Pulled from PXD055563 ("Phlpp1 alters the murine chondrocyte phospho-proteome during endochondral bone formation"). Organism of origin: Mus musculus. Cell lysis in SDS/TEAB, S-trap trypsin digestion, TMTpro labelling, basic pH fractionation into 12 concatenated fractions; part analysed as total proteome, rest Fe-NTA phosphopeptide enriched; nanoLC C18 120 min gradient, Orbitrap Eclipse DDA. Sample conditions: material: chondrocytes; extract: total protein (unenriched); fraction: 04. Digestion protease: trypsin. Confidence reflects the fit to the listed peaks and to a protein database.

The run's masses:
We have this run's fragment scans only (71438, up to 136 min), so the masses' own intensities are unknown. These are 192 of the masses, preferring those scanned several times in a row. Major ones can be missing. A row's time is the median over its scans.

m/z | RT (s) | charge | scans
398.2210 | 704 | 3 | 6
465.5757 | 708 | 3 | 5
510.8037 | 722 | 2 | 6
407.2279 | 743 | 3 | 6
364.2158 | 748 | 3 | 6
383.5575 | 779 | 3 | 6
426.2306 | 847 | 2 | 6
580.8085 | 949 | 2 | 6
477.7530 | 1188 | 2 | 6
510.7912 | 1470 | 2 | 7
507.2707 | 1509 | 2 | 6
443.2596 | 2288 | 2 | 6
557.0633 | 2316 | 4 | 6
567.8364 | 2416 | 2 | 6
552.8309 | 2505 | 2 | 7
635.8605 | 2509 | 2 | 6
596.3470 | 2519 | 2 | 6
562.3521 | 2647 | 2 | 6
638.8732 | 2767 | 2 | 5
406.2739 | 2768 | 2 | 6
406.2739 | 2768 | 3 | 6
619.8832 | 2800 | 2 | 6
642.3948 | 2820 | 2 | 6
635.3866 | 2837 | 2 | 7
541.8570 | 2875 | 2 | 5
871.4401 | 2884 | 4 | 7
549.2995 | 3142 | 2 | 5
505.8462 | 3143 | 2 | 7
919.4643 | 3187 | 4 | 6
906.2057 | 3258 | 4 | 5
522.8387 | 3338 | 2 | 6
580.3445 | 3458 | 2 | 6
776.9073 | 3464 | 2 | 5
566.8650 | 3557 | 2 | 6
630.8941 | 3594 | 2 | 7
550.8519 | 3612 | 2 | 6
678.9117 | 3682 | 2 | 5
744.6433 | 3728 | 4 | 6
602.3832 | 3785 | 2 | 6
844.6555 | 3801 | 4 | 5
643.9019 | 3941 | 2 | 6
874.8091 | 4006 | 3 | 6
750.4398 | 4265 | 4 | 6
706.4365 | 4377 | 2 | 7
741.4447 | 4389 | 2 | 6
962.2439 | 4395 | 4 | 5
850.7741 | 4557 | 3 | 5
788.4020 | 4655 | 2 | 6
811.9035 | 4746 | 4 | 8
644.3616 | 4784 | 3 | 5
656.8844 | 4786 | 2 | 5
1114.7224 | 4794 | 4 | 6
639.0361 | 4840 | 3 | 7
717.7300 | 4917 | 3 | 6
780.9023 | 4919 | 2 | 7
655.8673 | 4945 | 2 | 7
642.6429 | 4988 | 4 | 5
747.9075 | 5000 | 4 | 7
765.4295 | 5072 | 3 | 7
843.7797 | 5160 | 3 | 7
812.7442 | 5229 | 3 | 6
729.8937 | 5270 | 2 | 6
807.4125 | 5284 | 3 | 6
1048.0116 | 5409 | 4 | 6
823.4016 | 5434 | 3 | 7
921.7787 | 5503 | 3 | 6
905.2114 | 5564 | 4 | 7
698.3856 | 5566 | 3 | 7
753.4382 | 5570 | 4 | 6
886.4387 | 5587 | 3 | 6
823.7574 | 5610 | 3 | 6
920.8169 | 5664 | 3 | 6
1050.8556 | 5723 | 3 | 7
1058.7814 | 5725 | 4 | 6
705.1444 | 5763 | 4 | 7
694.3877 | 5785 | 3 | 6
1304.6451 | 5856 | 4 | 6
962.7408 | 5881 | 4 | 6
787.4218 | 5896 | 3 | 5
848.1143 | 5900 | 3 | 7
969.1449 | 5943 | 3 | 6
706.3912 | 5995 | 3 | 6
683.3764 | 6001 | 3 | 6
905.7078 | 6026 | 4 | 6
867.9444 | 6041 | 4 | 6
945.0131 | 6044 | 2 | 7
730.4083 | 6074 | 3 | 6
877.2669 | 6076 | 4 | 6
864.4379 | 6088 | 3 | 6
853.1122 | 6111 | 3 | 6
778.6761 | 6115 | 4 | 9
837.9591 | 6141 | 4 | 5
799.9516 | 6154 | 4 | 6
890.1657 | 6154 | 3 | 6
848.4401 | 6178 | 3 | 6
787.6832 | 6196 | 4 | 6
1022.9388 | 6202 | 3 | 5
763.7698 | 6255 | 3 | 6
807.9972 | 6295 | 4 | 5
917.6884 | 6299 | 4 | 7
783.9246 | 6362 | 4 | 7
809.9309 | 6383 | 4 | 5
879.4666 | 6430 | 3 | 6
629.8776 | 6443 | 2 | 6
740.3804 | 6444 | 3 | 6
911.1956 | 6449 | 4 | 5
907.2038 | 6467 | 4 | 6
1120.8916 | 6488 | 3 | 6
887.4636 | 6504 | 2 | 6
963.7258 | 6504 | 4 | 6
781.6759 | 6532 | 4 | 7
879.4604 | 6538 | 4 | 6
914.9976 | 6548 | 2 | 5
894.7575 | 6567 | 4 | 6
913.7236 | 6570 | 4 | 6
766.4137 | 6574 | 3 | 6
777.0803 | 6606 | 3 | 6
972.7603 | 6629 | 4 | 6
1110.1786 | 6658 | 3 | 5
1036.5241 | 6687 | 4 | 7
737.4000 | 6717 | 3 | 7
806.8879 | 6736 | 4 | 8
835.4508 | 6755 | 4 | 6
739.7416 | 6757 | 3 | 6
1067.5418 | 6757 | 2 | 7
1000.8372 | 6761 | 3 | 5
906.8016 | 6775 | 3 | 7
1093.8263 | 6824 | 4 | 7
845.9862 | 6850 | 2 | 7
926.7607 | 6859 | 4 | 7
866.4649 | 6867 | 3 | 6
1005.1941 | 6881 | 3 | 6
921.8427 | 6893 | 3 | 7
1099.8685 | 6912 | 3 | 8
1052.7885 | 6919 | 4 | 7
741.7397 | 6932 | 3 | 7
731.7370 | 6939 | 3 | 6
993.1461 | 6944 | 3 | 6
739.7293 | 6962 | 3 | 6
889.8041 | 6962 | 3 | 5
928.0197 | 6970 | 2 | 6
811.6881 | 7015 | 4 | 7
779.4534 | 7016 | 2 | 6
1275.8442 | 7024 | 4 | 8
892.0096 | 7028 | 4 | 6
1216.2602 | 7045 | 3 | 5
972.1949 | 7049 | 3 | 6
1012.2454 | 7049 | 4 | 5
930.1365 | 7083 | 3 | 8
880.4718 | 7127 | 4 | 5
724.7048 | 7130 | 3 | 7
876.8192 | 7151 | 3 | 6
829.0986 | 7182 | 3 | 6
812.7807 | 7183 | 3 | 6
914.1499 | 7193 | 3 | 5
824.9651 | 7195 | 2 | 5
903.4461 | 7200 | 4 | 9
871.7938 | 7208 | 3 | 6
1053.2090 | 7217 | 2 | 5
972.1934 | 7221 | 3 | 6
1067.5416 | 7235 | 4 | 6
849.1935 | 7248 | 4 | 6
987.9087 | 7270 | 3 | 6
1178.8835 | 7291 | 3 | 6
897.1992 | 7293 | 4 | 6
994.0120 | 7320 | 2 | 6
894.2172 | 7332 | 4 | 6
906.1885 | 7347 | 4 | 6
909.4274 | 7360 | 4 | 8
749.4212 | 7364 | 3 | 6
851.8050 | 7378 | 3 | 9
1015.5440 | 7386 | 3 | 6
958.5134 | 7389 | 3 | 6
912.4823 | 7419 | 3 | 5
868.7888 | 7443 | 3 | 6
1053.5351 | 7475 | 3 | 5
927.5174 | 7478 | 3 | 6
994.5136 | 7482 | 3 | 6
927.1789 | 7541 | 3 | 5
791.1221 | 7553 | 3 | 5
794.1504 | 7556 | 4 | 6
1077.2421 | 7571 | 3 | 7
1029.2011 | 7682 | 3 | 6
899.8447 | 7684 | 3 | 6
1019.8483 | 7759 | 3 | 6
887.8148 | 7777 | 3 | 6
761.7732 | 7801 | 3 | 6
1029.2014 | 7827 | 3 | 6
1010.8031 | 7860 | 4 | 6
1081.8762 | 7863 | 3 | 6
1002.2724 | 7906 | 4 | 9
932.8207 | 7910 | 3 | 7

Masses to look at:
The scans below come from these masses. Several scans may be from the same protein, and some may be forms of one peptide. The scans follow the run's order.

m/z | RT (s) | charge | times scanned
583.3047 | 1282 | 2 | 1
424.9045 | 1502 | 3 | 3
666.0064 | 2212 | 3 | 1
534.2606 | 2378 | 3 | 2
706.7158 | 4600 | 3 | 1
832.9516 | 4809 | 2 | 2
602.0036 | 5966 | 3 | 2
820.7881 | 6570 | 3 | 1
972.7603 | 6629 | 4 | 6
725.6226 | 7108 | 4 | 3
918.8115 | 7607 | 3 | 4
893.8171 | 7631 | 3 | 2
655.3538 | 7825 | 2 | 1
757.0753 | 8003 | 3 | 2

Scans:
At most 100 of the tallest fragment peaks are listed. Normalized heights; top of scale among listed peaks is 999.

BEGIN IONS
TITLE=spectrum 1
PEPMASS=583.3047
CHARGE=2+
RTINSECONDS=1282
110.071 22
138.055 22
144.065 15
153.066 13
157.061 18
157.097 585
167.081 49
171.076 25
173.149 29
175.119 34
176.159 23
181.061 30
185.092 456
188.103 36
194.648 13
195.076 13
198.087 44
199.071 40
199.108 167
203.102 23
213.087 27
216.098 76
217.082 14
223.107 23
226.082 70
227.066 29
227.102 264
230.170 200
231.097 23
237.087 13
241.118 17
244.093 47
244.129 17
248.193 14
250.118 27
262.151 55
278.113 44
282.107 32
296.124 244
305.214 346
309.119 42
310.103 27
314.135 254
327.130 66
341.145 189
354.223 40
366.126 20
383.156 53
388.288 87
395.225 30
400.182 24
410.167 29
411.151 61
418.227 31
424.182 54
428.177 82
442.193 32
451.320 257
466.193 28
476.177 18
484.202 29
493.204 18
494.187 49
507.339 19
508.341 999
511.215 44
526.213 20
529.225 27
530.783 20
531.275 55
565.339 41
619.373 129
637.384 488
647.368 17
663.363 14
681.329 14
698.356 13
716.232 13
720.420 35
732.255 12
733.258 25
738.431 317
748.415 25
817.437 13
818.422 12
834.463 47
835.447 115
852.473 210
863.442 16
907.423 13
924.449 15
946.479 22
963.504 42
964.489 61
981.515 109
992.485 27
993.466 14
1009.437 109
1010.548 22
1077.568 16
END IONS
Likeliest peptide: SPENTEGK(+304.21)
Match confidence: very strong, 99%
From: High mobility group nucleosome-binding domain-containing protein 3 (Hmgn3, Q9DCB1)
Peak assignments:
157.097  a2
167.081  b2-H2O
185.092  b2
188.103  NT-CO internal
198.087  NT-H2O internal
199.108  PE-CO internal
203.102  TE-CO internal
213.087  TE-H2O internal
216.098  NT internal
226.082  EN-H2O internal
227.102  PE internal
231.097  TE internal
244.093  EN internal
296.124  b3-H2O
305.214  tag ion
314.135  b3
341.145  PEN internal
400.182  a4
410.167  b4-H2O
411.151  b4-NH3
418.227  y5-NH3²⁺
428.177  b4
442.193  PENT internal
451.320  y1
508.341  y2
511.215  b5-H2O
529.225  b5
530.783  y7-H2O²⁺
531.275  y7-NH3²⁺
619.373  y3-H2O
637.384  y3
720.420  y4-H2O
738.431  y4
834.463  y5-H2O
835.447  y5-NH3
852.473  y5
963.504  y6-H2O
964.489  y6-NH3
981.515  y6

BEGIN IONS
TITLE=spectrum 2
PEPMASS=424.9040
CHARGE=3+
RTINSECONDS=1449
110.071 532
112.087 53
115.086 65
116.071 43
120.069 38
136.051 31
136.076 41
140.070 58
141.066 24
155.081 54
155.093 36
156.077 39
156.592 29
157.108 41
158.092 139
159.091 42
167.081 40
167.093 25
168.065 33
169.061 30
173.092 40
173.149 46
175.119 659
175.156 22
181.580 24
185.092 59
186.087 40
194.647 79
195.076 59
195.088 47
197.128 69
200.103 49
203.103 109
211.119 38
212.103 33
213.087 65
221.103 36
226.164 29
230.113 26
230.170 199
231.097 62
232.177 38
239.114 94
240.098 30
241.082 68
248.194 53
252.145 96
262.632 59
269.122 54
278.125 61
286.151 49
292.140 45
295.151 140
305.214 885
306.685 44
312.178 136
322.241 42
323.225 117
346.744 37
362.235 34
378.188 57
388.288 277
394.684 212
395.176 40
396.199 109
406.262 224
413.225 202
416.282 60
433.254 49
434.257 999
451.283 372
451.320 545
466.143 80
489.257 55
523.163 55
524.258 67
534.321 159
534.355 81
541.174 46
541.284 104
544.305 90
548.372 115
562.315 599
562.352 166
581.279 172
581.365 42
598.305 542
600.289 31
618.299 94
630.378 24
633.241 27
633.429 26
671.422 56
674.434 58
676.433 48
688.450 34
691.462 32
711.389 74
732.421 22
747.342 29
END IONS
Likeliest peptide: (+304.21)-EQIGQTHR
Match confidence: very strong, 99%
From: Mediator of RNA polymerase II transcription subunit 25 (Med25, Q8VCB2)
Peak assignments:
110.071  imm H
112.087  imm R-NH3
156.592  y2²⁺
157.108  y1-H2O
158.092  y1-NH3
175.119  y1
186.087  GQ internal
211.119  TH-CO internal
212.103  QT-H2O internal
221.103  TH-H2O internal
230.113  QT internal
239.114  TH internal
262.632  y4-NH3²⁺
295.151  y2-NH3
305.214  tag ion
312.178  y2
396.199  y3-NH3
406.262  a1
413.225  y3
434.257  b1
524.258  y4-NH3
534.321  a2
541.284  y4
544.305  b2-H2O
562.315  b2
581.279  y5-NH3
598.305  y5
711.389  y6
732.421  b4

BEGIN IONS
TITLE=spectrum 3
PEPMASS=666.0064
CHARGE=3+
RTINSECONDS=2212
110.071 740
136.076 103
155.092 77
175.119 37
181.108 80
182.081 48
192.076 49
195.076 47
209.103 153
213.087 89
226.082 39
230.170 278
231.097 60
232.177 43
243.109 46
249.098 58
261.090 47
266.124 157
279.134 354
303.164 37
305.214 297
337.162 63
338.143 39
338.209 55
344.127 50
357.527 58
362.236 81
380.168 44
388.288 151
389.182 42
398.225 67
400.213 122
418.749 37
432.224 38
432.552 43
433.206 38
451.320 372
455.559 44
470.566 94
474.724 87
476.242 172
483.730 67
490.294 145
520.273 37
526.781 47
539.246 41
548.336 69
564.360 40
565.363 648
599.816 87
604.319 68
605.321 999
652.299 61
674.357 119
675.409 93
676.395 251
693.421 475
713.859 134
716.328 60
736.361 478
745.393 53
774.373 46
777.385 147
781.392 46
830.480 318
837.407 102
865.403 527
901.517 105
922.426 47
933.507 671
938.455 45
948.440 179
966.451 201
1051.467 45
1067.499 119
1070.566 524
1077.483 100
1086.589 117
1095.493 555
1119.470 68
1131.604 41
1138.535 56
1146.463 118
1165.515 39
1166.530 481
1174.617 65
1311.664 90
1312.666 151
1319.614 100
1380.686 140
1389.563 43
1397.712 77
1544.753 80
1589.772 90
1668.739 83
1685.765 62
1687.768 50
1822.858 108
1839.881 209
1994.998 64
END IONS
Likeliest peptide: (+304.21)-GQDMETEAHQNK(+304.21)
Match confidence: very strong, 99%
From: Transmembrane emp24 domain-containing protein 2 (Tmed2, Q9R0Q3)
Peak assignments:
110.071  imm H
181.108  AH-CO internal
209.103  AH internal
213.087  ET-H2O internal
231.097  ET internal
243.109  QN internal
261.090  ME internal
266.124  HQ internal
305.214  tag ion
337.162  AHQ internal
338.143  EAH internal
362.236  b1
380.168  HQN internal
451.320  y1
490.294  b2
548.336  y2-NH3
565.363  y2
605.321  b3
652.299  b9²⁺
675.409  y3-H2O
676.395  y3-NH3
693.421  y3
716.328  b10²⁺
736.361  b4
830.480  y4
837.407  a5
865.403  b5
901.517  y5
938.455  a6
948.440  b6-H2O
966.451  b6
1067.499  a7
1077.483  b7-H2O
1095.493  b7
1131.604  y7
1138.535  a8
1166.530  b8

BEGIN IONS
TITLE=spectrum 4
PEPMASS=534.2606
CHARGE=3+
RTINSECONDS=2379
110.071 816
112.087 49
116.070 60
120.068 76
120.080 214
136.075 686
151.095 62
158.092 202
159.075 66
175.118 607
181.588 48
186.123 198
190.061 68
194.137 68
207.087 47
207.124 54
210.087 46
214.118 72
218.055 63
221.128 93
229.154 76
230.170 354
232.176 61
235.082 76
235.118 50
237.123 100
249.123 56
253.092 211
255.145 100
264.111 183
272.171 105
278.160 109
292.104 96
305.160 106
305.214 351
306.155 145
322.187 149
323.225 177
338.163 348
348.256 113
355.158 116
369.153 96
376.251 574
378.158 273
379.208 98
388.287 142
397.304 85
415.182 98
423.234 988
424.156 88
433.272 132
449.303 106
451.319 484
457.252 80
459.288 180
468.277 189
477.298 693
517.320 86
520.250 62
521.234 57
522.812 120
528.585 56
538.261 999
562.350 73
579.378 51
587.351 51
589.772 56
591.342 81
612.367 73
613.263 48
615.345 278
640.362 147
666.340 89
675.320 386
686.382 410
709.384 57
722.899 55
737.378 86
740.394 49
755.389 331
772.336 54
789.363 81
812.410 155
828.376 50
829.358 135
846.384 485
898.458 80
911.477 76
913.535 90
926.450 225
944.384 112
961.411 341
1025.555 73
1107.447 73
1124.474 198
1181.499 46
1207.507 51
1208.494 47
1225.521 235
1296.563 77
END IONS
Likeliest peptide: (+304.21)-ATYDGNHDTFR
Match confidence: very strong, 99%
From: ER lumen protein-retaining receptor 2 (Kdelr2, Q9CQM2) (or a close relative)
Peak assignments:
110.071  imm H
112.087  imm R-NH3
120.080  imm F
136.075  imm Y
158.092  y1-NH3
175.118  y1
221.128  TF-CO internal
249.123  TF internal
253.092  HD internal
305.160  y2-NH3
305.214  tag ion
322.187  y2
338.163  y5²⁺
348.256  a1
376.251  b1
415.182  y7-NH3²⁺
423.234  y3
424.156  DGNH internal
449.303  a2
459.288  b2-H2O
477.298  b2
520.250  y4-H2O
521.234  y4-NH3
528.585  p-NH3³⁺
538.261  y4
589.772  b8²⁺
612.367  a3
613.263  y10²⁺
640.362  b3
675.320  y5
737.378  b4-H2O
755.389  b4
772.336  y6-NH3
789.363  y6
812.410  b5
828.376  y7-H2O
829.358  y7-NH3
846.384  y7
898.458  a6
926.450  b6
944.384  y8-NH3
961.411  y8
1107.447  y9-NH3
1124.474  y9
1207.507  y10-H2O
1208.494  y10-NH3
1225.521  y10

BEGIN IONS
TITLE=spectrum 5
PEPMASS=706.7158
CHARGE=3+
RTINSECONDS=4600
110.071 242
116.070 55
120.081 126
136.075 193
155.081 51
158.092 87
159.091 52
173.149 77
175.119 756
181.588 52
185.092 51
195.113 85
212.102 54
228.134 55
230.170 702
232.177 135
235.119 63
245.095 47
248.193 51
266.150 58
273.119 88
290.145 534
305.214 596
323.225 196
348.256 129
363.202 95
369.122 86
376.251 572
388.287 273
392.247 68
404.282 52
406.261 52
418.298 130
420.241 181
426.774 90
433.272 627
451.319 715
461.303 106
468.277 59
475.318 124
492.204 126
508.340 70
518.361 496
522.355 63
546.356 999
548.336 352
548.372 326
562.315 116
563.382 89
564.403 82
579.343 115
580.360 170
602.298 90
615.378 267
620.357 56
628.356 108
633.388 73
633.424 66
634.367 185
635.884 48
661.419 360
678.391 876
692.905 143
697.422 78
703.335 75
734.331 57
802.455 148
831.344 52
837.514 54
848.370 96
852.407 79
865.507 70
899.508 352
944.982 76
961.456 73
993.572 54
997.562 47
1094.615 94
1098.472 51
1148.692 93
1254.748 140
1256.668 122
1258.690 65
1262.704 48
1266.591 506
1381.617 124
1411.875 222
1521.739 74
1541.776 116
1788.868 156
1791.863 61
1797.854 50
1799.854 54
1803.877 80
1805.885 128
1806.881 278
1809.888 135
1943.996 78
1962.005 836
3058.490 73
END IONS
Likeliest peptide: (+304.21)-K(+304.21)DGTFLNLESDDR
Match confidence: very strong, 99%
From: Neogenin (Neo1, P97798)
Peak assignments:
120.081  imm F
158.092  y1-NH3
175.119  y1
273.119  y2-NH3
290.145  y2
305.214  tag ion
426.774  b2²⁺
492.204  y4
579.343  b5²⁺
635.884  b6²⁺
692.905  b7²⁺
734.331  y6
831.344  y7-NH3
848.370  y7
961.456  y8
1266.591  y11
1381.617  y12

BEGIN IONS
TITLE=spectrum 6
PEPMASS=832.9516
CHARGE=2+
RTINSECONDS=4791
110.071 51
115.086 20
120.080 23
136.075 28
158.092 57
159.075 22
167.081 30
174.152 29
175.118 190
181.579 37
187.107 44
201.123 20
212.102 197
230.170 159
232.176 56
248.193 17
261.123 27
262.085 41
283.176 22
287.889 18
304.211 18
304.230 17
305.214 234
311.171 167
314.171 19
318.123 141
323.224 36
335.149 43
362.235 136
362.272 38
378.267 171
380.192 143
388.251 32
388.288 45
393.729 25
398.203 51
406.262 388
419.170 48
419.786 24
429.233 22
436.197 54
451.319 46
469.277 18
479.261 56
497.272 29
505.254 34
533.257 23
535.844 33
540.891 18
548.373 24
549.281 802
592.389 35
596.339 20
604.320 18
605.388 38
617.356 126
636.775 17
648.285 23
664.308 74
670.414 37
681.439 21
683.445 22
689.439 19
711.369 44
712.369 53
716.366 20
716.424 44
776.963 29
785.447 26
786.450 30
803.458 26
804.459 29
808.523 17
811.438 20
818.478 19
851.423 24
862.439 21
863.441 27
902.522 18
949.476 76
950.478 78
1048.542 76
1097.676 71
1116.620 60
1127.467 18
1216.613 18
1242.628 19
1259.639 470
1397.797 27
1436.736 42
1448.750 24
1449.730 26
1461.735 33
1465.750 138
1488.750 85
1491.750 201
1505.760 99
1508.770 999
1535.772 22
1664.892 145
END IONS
Likeliest peptide: (+304.21)-TPNVSVVDLTC(+57.02)R
Match confidence: very strong, 99%
From: Glyceraldehyde-3-phosphate dehydrogenase (Gapdh, P16858) (or a close relative)
Peak assignments:
158.092  y1-NH3
175.118  y1
305.214  tag ion
311.171  PNV internal
314.171  VVD internal
318.123  y2-NH3
335.149  y2
378.267  a1
398.203  PNVS internal
406.262  b1
419.170  y3-NH3
429.233  VDLT internal
436.197  y3
497.272  PNVSV internal
549.281  y4
596.339  PNVSVV internal
617.356  b3
664.308  y5
716.424  b4
785.447  b5-H2O
803.458  b5
862.439  y7
902.522  b6
949.476  y8
950.478  y8 isotope
1048.542  y9
1116.620  b8
1259.639  y11
1664.892  p

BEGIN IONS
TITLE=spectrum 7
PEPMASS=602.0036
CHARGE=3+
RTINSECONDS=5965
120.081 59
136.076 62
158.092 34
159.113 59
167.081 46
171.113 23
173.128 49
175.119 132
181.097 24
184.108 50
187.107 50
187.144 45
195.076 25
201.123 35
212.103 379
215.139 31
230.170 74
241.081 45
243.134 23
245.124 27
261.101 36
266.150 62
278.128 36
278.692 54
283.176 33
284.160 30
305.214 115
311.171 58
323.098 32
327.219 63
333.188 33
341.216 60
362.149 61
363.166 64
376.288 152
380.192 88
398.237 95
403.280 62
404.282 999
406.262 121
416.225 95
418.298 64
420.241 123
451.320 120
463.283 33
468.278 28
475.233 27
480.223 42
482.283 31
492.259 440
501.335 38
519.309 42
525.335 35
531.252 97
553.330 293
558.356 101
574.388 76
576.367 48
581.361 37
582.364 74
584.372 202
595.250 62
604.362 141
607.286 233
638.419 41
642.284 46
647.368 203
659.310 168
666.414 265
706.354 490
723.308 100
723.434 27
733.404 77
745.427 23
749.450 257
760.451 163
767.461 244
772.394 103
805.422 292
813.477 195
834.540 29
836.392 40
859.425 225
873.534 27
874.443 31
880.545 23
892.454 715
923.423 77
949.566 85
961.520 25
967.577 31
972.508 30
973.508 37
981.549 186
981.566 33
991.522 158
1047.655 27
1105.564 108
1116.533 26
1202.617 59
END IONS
Likeliest peptide: (+304.21)-VPTPNVSVVDLTCR
Match confidence: very strong, 99%
From: Glyceraldehyde-3-phosphate dehydrogenase (Gapdh, P16858) (or a close relative)
Peak assignments:
158.092  y1-NH3
159.113  VS-CO internal
175.119  y1
184.108  PN-CO internal
187.107  VS internal
187.144  LT-CO internal
212.103  PN internal
215.139  LT internal
261.101  y2-NH3
278.128  y2
305.214  tag ion
311.171  PNV internal
362.149  y3-NH3
376.288  a1
404.282  b1
475.233  y4-NH3
492.259  y4
501.335  b2
574.388  a3
584.372  b3-H2O
607.286  y5
706.354  y6
805.422  y7
813.477  b5
874.443  y8-H2O
892.454  y8
973.508  y9-H2O
981.566  b7-H2O
991.522  y9
1105.564  y10
1202.617  y11

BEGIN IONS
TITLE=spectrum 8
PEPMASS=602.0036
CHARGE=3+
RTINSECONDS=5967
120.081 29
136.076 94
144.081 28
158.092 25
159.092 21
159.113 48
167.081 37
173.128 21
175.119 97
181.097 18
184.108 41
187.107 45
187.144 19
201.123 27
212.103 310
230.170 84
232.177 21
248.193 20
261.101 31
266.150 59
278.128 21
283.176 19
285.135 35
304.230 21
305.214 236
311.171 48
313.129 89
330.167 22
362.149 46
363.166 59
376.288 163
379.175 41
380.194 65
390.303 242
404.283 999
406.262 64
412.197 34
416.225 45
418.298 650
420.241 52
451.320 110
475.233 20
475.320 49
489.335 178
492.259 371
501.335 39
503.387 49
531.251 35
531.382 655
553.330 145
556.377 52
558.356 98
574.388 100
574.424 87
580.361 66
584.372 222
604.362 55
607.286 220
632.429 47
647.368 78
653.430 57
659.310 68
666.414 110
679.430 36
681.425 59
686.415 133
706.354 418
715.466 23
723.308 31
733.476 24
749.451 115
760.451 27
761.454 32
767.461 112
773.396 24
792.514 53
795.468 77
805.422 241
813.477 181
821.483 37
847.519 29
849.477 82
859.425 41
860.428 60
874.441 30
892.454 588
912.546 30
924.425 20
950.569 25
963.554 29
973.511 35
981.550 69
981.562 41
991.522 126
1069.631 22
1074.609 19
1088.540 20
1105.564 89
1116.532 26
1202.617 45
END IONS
Same precursor as scan 7 and at about the same time. Shared peaks include scan 7's y4, y5, y6, y7, y8, y9, y10 and y11.
Likeliest peptide: (+304.21)-VPTPNVSVVDLTCR
Match confidence: very strong, 99%
From: Glyceraldehyde-3-phosphate dehydrogenase (Gapdh, P16858) (or a close relative)
Peak assignments:
158.092  y1-NH3
159.113  VS-CO internal
175.119  y1
184.108  PN-CO internal
187.107  VS internal
212.103  PN internal
261.101  y2-NH3
278.128  y2
305.214  tag ion
311.171  PNV internal
330.167  DLT internal
362.149  y3-NH3
376.288  a1
379.175  y3
404.283  b1
475.233  y4-NH3
492.259  y4
501.335  b2
574.388  a3
584.372  b3-H2O
607.286  y5
681.425  b4-H2O
706.354  y6
795.468  b5-H2O
805.422  y7
813.477  b5
874.441  y8-H2O
892.454  y8
912.546  b6
973.511  y9-H2O
981.562  b7-H2O
991.522  y9
1088.540  y10-NH3
1105.564  y10
1202.617  y11

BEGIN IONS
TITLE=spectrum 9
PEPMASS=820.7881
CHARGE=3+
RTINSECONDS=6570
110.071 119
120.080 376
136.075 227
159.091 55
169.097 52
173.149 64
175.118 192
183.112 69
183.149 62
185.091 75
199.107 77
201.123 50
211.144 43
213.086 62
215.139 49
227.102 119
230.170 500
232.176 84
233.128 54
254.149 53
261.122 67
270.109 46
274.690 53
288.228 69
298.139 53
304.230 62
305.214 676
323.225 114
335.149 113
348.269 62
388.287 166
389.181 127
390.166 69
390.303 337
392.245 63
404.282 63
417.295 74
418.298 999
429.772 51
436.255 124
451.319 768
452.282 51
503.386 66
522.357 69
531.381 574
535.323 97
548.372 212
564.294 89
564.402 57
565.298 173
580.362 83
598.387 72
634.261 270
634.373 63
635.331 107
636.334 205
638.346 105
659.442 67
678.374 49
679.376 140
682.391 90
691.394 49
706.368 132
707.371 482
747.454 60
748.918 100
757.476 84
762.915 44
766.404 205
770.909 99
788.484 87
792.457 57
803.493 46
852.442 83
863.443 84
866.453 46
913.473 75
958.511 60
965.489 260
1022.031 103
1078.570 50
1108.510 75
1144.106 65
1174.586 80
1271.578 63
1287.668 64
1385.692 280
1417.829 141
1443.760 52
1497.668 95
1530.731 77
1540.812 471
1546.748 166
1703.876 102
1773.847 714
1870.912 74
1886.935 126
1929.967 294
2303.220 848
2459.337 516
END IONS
Likeliest peptide: (+304.21)-LLPEYPGVLSEVQEEK(+304.21) with a sodium ion in place of a proton (+21.982 Da); the site is not settled
Match confidence: strong, 90%
From: Dihydrofolate reductase (Dhfr, P00375)
Peak assignments:
136.075  imm Y
254.149  PGV internal
305.214  tag ion
390.166  PEY internal
390.303  a1
418.298  b1
451.319  y1
503.386  a2
531.381  b2
580.362  y2
635.331  y8-H2O²⁺
691.394  y3-H2O
757.476  b4
770.909  y11²⁺
852.442  y12²⁺
965.489  y14²⁺
1022.031  y15²⁺
1174.586  y7
1287.668  y8
1443.760  y10
1540.812  y11
1703.876  y12
1929.967  y14

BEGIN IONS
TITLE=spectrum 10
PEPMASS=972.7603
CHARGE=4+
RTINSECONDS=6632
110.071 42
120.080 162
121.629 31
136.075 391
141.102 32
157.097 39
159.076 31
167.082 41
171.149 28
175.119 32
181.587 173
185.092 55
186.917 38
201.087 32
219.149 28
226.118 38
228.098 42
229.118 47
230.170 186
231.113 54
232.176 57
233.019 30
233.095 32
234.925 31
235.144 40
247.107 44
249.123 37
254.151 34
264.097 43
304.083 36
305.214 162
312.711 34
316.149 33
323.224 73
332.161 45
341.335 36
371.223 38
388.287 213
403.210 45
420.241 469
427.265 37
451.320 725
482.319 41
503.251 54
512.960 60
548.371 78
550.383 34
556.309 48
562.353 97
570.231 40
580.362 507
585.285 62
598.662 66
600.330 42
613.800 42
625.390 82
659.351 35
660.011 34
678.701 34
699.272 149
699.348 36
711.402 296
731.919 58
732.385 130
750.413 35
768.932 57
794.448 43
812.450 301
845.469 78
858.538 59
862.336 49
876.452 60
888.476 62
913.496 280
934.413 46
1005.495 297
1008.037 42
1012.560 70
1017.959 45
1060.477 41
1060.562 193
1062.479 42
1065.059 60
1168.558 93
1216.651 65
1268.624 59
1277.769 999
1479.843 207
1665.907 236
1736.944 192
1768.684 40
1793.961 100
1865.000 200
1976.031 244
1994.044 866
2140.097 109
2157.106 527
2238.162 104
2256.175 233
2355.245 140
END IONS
Likeliest peptide: (+304.21)-DPTNIK(+304.21)W(+15.99)GEAGAEYVVESTGVFTTMEK(+304.21)
Match confidence: strong, 90%
From: Glyceraldehyde-3-phosphate dehydrogenase (Gapdh, P16858)
Peak assignments:
120.080  imm F
136.075  imm Y
157.097  GV internal
159.076  TG internal
201.087  EA internal
229.118  VE internal
231.113  FT-H2O internal
233.095  TM internal
249.123  FT internal
305.214  tag ion
316.149  VES internal
420.241  b1
451.320  y1
562.353  y2-H2O
580.362  y2
600.330  b3-H2O
659.351  y9²⁺
711.402  y3
732.385  b4
768.932  b8²⁺
812.450  y4
845.469  b5
858.538  PTNIK(+304.21) internal
888.476  b11-H2O²⁺
913.496  y5
1060.562  y6
1216.651  y8
1277.769  b6
1479.843  b7
1665.907  b9
1736.944  b10
1793.961  b11
1865.000  b12
1976.031  b13-H2O
1994.044  b13
2140.097  b14-NH3
2157.106  b14
2238.162  b15-H2O
2256.175  b15
2355.245  b16

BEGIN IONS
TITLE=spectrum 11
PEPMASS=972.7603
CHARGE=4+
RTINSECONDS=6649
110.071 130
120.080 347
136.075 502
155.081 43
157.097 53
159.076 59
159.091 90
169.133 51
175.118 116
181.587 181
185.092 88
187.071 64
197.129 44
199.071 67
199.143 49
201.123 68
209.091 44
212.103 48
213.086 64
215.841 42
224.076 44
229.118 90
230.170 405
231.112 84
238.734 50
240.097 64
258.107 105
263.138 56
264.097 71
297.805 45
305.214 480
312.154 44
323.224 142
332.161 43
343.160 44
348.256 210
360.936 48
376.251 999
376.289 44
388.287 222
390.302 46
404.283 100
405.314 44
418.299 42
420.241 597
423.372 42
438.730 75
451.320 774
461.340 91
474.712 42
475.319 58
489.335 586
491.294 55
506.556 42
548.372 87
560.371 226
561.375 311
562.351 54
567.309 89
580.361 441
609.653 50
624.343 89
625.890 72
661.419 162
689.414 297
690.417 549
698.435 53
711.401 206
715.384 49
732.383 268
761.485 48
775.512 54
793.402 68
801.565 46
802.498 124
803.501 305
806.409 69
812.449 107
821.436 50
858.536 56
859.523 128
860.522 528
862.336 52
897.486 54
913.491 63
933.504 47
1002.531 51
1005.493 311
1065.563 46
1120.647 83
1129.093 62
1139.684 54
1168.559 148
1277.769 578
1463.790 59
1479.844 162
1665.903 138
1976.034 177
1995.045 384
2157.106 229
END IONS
Likeliest peptide: (+304.21)-DPTNIK(+304.21)W(+15.99)GEAGAEYVVESTGVFTTMEK(+304.21)
Match confidence: weak, 40%
From: Glyceraldehyde-3-phosphate dehydrogenase (Gapdh, P16858), if the peptide is right
Peak assignments:
120.080  imm F
136.075  imm Y
159.091  imm W
240.097  GEA-H2O internal
258.107  GEA internal
305.214  tag ion
420.241  b1
451.320  y1
562.351  y2-H2O
580.361  y2
711.401  y3
732.383  b4
761.485  TNIK(+304.21) internal
812.449  y4
858.536  PTNIK(+304.21) internal
897.486  b11²⁺
913.491  y5
1277.769  b6
1479.844  b7
1665.903  b9
1976.034  b13-H2O
2157.106  b14

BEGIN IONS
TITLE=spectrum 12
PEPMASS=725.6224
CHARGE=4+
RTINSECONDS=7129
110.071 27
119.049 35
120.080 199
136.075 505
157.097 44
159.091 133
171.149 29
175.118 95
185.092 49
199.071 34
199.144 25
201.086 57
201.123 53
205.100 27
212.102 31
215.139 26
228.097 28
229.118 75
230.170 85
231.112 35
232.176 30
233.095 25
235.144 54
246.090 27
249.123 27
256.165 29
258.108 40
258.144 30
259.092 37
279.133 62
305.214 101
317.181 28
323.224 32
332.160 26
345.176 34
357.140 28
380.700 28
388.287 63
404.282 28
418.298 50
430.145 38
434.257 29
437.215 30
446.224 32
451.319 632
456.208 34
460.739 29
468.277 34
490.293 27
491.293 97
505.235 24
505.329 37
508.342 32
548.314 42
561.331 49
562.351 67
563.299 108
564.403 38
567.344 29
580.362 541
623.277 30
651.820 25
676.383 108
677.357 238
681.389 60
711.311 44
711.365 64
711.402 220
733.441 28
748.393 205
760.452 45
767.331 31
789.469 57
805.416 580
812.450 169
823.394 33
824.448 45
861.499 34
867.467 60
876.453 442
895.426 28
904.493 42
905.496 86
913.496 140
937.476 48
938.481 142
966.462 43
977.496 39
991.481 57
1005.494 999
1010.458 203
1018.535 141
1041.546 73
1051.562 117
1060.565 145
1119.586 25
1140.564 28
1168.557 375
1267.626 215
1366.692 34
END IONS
Against scan 10, the neutral mass is about 988.55 Da lighter. Recurring here: scan 10's y1, y2, y3, y4, y5 and y6. Moved by the same mass: scan 10's b7 to 491.293 (b1 here), b9 to 677.357 (b3 here), b10 to 748.393 (b4 here), b11 to 805.416 (b5 here), b12 to 876.453 (b6 here).
Likeliest peptide: (+304.21)-WGEAGAEYVVESTGVFTTMEK(+304.21)
Match confidence: very strong, 99%
From: Glyceraldehyde-3-phosphate dehydrogenase (Gapdh, P16858)
Peak assignments:
120.080  imm F
136.075  imm Y
157.097  GV internal
159.091  imm W
171.149  VV-CO internal
199.144  VV internal
201.086  EA internal
201.123  VE-CO internal
205.100  TM-CO internal
229.118  VE internal
231.112  FT-H2O internal
233.095  TM internal
249.123  FT internal
258.108  GEA internal
258.144  TGV internal
305.214  tag ion
345.176  STGV internal
451.319  y1
491.293  b1
548.314  b2
562.351  y2-H2O
580.362  y2
677.357  b3
711.402  y3
748.393  b4
805.416  b5
812.450  y4
876.453  b6
913.496  y5
977.496  a7
1005.494  b7
1060.565  y6
1140.564  a8
1168.557  b8
1267.626  b9
1366.692  b10
Probably co-isolated: (+304.21)-SLSESELIGELSADFDR (3+), giving y1 175.118, y3 437.215, b2 505.329, y5 623.277, y7 823.394, b6 937.476

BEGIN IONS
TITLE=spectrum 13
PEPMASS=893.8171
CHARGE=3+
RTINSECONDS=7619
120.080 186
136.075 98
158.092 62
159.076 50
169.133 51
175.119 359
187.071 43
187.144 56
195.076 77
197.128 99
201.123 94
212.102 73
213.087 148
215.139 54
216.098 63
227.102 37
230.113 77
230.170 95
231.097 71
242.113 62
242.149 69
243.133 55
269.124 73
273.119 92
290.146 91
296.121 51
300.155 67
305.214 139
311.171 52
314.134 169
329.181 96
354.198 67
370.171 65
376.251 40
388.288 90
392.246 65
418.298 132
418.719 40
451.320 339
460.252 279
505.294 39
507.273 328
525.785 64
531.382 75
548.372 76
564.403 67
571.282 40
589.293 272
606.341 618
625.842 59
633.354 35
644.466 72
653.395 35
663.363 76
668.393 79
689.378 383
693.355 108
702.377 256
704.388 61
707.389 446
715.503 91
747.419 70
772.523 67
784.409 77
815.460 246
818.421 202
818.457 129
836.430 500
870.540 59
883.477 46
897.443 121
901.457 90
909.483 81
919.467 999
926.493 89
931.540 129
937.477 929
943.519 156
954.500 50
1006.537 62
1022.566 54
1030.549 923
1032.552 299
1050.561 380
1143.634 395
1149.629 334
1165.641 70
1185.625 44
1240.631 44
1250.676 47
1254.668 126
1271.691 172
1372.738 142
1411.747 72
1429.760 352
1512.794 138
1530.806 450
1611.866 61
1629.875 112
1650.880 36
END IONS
Likeliest peptide: (+304.21)-SDVTETLVTGTQLSQLIEGLDR
Match confidence: very strong, 99%
From: Neogenin (Neo1, P97798)
Peak assignments:
158.092  y1-NH3
159.076  TG internal
175.119  y1
187.071  EG internal
187.144  TL-CO internal
197.128  TL-H2O internal
201.123  VT internal
212.102  TQ-H2O internal
213.087  TE-H2O internal
215.139  TL internal
216.098  SQ internal
230.113  TQ internal
231.097  TE internal
242.149  QL internal
243.133  IE internal
273.119  y2-NH3
290.146  y2
300.155  IEG internal
305.214  tag ion
311.171  QLS-H2O internal
329.181  QLS internal
392.246  b1
460.252  y4
507.273  b2
571.282  y5-H2O
589.293  y5
606.341  b3
689.378  b4-H2O
702.377  y6
707.389  b4
815.460  y7
818.421  b5-H2O
836.430  b5
909.483  a6
919.467  b6-H2O
926.493  y8-NH3
937.477  b6
943.519  y8
1022.566  a7
1030.549  y9
1032.552  b7-H2O
1050.561  b7
1143.634  y10
1149.629  b8
1250.676  b9
1254.668  y11-NH3
1271.691  y11
1372.738  y12
1411.747  y13-H2O
1429.760  y13
1512.794  y14-H2O
1530.806  y14
1611.866  y15-H2O
1629.875  y15

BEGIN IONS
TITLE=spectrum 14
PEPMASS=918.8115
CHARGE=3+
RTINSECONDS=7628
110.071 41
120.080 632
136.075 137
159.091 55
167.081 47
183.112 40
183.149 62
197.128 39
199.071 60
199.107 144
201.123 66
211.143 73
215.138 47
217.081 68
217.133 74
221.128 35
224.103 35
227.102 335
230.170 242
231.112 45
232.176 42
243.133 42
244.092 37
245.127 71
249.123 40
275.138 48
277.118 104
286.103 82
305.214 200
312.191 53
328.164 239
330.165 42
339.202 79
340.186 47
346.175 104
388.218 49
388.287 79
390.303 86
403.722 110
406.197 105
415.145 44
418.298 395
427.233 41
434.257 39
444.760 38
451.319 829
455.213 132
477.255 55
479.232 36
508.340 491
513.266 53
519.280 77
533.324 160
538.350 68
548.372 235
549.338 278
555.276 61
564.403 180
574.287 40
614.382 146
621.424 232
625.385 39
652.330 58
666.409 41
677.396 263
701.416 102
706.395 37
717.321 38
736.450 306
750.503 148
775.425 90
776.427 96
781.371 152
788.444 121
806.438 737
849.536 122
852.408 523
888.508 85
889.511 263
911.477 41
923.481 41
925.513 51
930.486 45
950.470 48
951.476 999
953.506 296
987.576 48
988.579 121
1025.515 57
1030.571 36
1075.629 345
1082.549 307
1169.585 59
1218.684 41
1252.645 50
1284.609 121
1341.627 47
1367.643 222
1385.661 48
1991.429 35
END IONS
Likeliest peptide: (+304.21)-IMQEFESDTFFPEIDLGK(+304.21)
Match confidence: very strong, 99%
From: Dihydrofolate reductase (Dhfr, P00375)
Peak assignments:
120.080  imm F
199.071  ES-H2O internal
199.107  PE-CO internal
215.138  EI-CO internal
217.081  ES internal
217.133  FP-CO internal
221.128  TF-CO internal
227.102  PE internal
231.112  TF-H2O internal
243.133  EI internal
245.127  FP internal
249.123  TF internal
277.118  EF internal
305.214  tag ion
340.186  PEI internal
390.303  a1
418.298  b1
451.319  y1
455.213  PEID internal
508.340  y2
549.338  b2
621.424  y3
677.396  b3
736.450  y4
806.438  b4
849.536  y5
925.513  a5
953.506  b5
1075.629  y7
1082.549  b6
1169.585  b7
1284.609  b8
1367.643  b9-H2O
1385.661  b9

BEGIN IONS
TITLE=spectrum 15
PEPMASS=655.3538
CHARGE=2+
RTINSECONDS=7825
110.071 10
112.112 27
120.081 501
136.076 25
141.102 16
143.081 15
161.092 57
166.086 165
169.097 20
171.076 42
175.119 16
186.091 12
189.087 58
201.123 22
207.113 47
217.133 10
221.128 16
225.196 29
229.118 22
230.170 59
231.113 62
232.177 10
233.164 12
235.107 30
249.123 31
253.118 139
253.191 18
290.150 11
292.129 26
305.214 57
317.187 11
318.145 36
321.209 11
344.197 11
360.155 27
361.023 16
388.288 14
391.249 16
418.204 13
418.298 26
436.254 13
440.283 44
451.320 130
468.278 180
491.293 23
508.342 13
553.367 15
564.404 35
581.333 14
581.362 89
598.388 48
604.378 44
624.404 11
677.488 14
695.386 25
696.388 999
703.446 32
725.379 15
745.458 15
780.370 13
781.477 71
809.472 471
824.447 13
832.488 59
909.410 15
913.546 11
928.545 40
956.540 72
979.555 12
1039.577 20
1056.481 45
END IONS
Likeliest peptide: (+304.21)-YLDLFTSF
Match confidence: very strong, 99%
From: ER lumen protein-retaining receptor 2 (Kdelr2, Q9CQM2)
Peak assignments:
120.081  imm F
136.076  imm Y
161.092  TS-CO internal
166.086  y1
171.076  TS-H2O internal
189.087  TS internal
201.123  LD-CO internal
221.128  FT-CO internal
229.118  LD internal
231.113  FT-H2O internal
235.107  y2-H2O
249.123  FT internal
253.118  y2
305.214  tag ion
440.283  a1
468.278  b1
553.367  a2
581.362  b2
696.388  b3
781.477  a4
809.472  b4
928.545  a5
956.540  b5
1039.577  b6-H2O

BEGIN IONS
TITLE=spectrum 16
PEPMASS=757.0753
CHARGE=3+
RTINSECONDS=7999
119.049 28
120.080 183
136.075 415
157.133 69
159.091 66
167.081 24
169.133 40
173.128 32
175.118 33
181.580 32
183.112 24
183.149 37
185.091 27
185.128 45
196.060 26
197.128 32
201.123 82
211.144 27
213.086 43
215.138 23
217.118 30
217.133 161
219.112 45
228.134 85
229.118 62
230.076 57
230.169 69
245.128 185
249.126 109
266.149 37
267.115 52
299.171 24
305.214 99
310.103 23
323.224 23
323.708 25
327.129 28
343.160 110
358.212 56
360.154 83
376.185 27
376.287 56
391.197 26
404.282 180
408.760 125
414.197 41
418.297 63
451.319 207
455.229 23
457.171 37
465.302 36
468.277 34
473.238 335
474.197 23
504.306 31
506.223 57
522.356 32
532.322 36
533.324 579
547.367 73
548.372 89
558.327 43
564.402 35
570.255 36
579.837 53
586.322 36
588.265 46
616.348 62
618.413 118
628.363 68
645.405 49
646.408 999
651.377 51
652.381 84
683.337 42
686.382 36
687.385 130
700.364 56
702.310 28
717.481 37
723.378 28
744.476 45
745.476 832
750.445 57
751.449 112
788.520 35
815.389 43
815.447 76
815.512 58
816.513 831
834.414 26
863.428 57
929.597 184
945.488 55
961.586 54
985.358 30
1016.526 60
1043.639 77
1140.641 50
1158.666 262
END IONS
Likeliest peptide: (+304.21)-VEIVAINDPFIDLNYMV
Match confidence: very strong, 99%
From: Glyceraldehyde-3-phosphate dehydrogenase (Gapdh, P16858)
Peak assignments:
120.080  imm F
136.075  imm Y
157.133  AI-CO internal
185.091  DP-CO internal
185.128  AI internal
201.123  ID-CO internal
213.086  DP internal
217.133  PF-CO internal
228.134  IN internal
229.118  ID internal
230.076  ND internal
245.128  PF internal
249.126  y2
299.171  AIN internal
305.214  tag ion
327.129  NDP internal
343.160  IND internal
358.212  PFI internal
360.154  DPF internal
376.185  FID internal
376.287  a1
391.197  LNY internal
404.282  b1
414.197  AIND internal
473.238  DPFI internal
474.197  NDPF internal
506.223  DLNY internal
533.324  b2
586.322  PFIDL internal
618.413  a3
646.408  b3
700.364  PFIDLN internal
717.481  a4
745.476  b4
788.520  a5
816.513  b5
929.597  b6
1043.639  b7
1158.666  b8

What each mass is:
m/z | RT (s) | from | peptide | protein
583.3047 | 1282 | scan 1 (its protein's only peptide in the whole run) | SPENTEGK(+304.21) | Hmgn3 (rests on one peptide)
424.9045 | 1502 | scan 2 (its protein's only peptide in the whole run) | (+304.21)-EQIGQTHR | Med25 (rests on one peptide)
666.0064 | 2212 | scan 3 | (+304.21)-GQDMETEAHQNK(+304.21) | Tmed2
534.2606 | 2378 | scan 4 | (+304.21)-ATYDGNHDTFR | Kdelr2 (or a close relative)
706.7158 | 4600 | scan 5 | (+304.21)-K(+304.21)DGTFLNLESDDR | Neo1
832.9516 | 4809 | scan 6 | (+304.21)-TPNVSVVDLTC(+57.02)R | Gapdh (or a close relative)
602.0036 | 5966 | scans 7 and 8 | (+304.21)-VPTPNVSVVDLTCR | Gapdh (or a close relative)
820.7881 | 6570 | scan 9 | (+304.21)-LLPEYPGVLSEVQEEK(+304.21) with a sodium ion in place of a proton (+21.982 Da) (unlocalised) | Dhfr
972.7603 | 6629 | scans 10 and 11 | (+304.21)-DPTNIK(+304.21)W(+15.99)GEAGAEYVVESTGVFTTMEK(+304.21) | Gapdh
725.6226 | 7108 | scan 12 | (+304.21)-WGEAGAEYVVESTGVFTTMEK(+304.21) | Gapdh
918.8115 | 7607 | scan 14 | (+304.21)-IMQEFESDTFFPEIDLGK(+304.21) | Dhfr
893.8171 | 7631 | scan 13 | (+304.21)-SDVTETLVTGTQLSQLIEGLDR | Neo1
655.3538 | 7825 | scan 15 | (+304.21)-YLDLFTSF | Kdelr2
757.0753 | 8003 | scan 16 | (+304.21)-VEIVAINDPFIDLNYMV | Gapdh

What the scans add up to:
- Scans 4 and 15: 2 peptides of ER lumen protein-retaining receptor 2 (Kdelr2, Q9CQM2). These scans cover residues 48-55 and 84-94 of its 212 residues. 1 of the peptides could also come from a close relative.
- Scans 5 and 13: 2 peptides of Neogenin (Neo1, P97798). These scans cover residues 99-111 and 711-732 of its 1492 residues.
- Scans 6, 7, 8, 10, 12 and 16: 5 peptides of Glyceraldehyde-3-phosphate dehydrogenase (Gapdh, P16858). These scans cover residues 26-42, 79-105 and 233-246 of its 333 residues. 2 of the peptides could also come from a close relative. Scan 11 may belong here too.
- Scans 9 and 14: 2 peptides of Dihydrofolate reductase (Dhfr, P00375). These scans cover residues 139-156 and 159-174 of its 187 residues.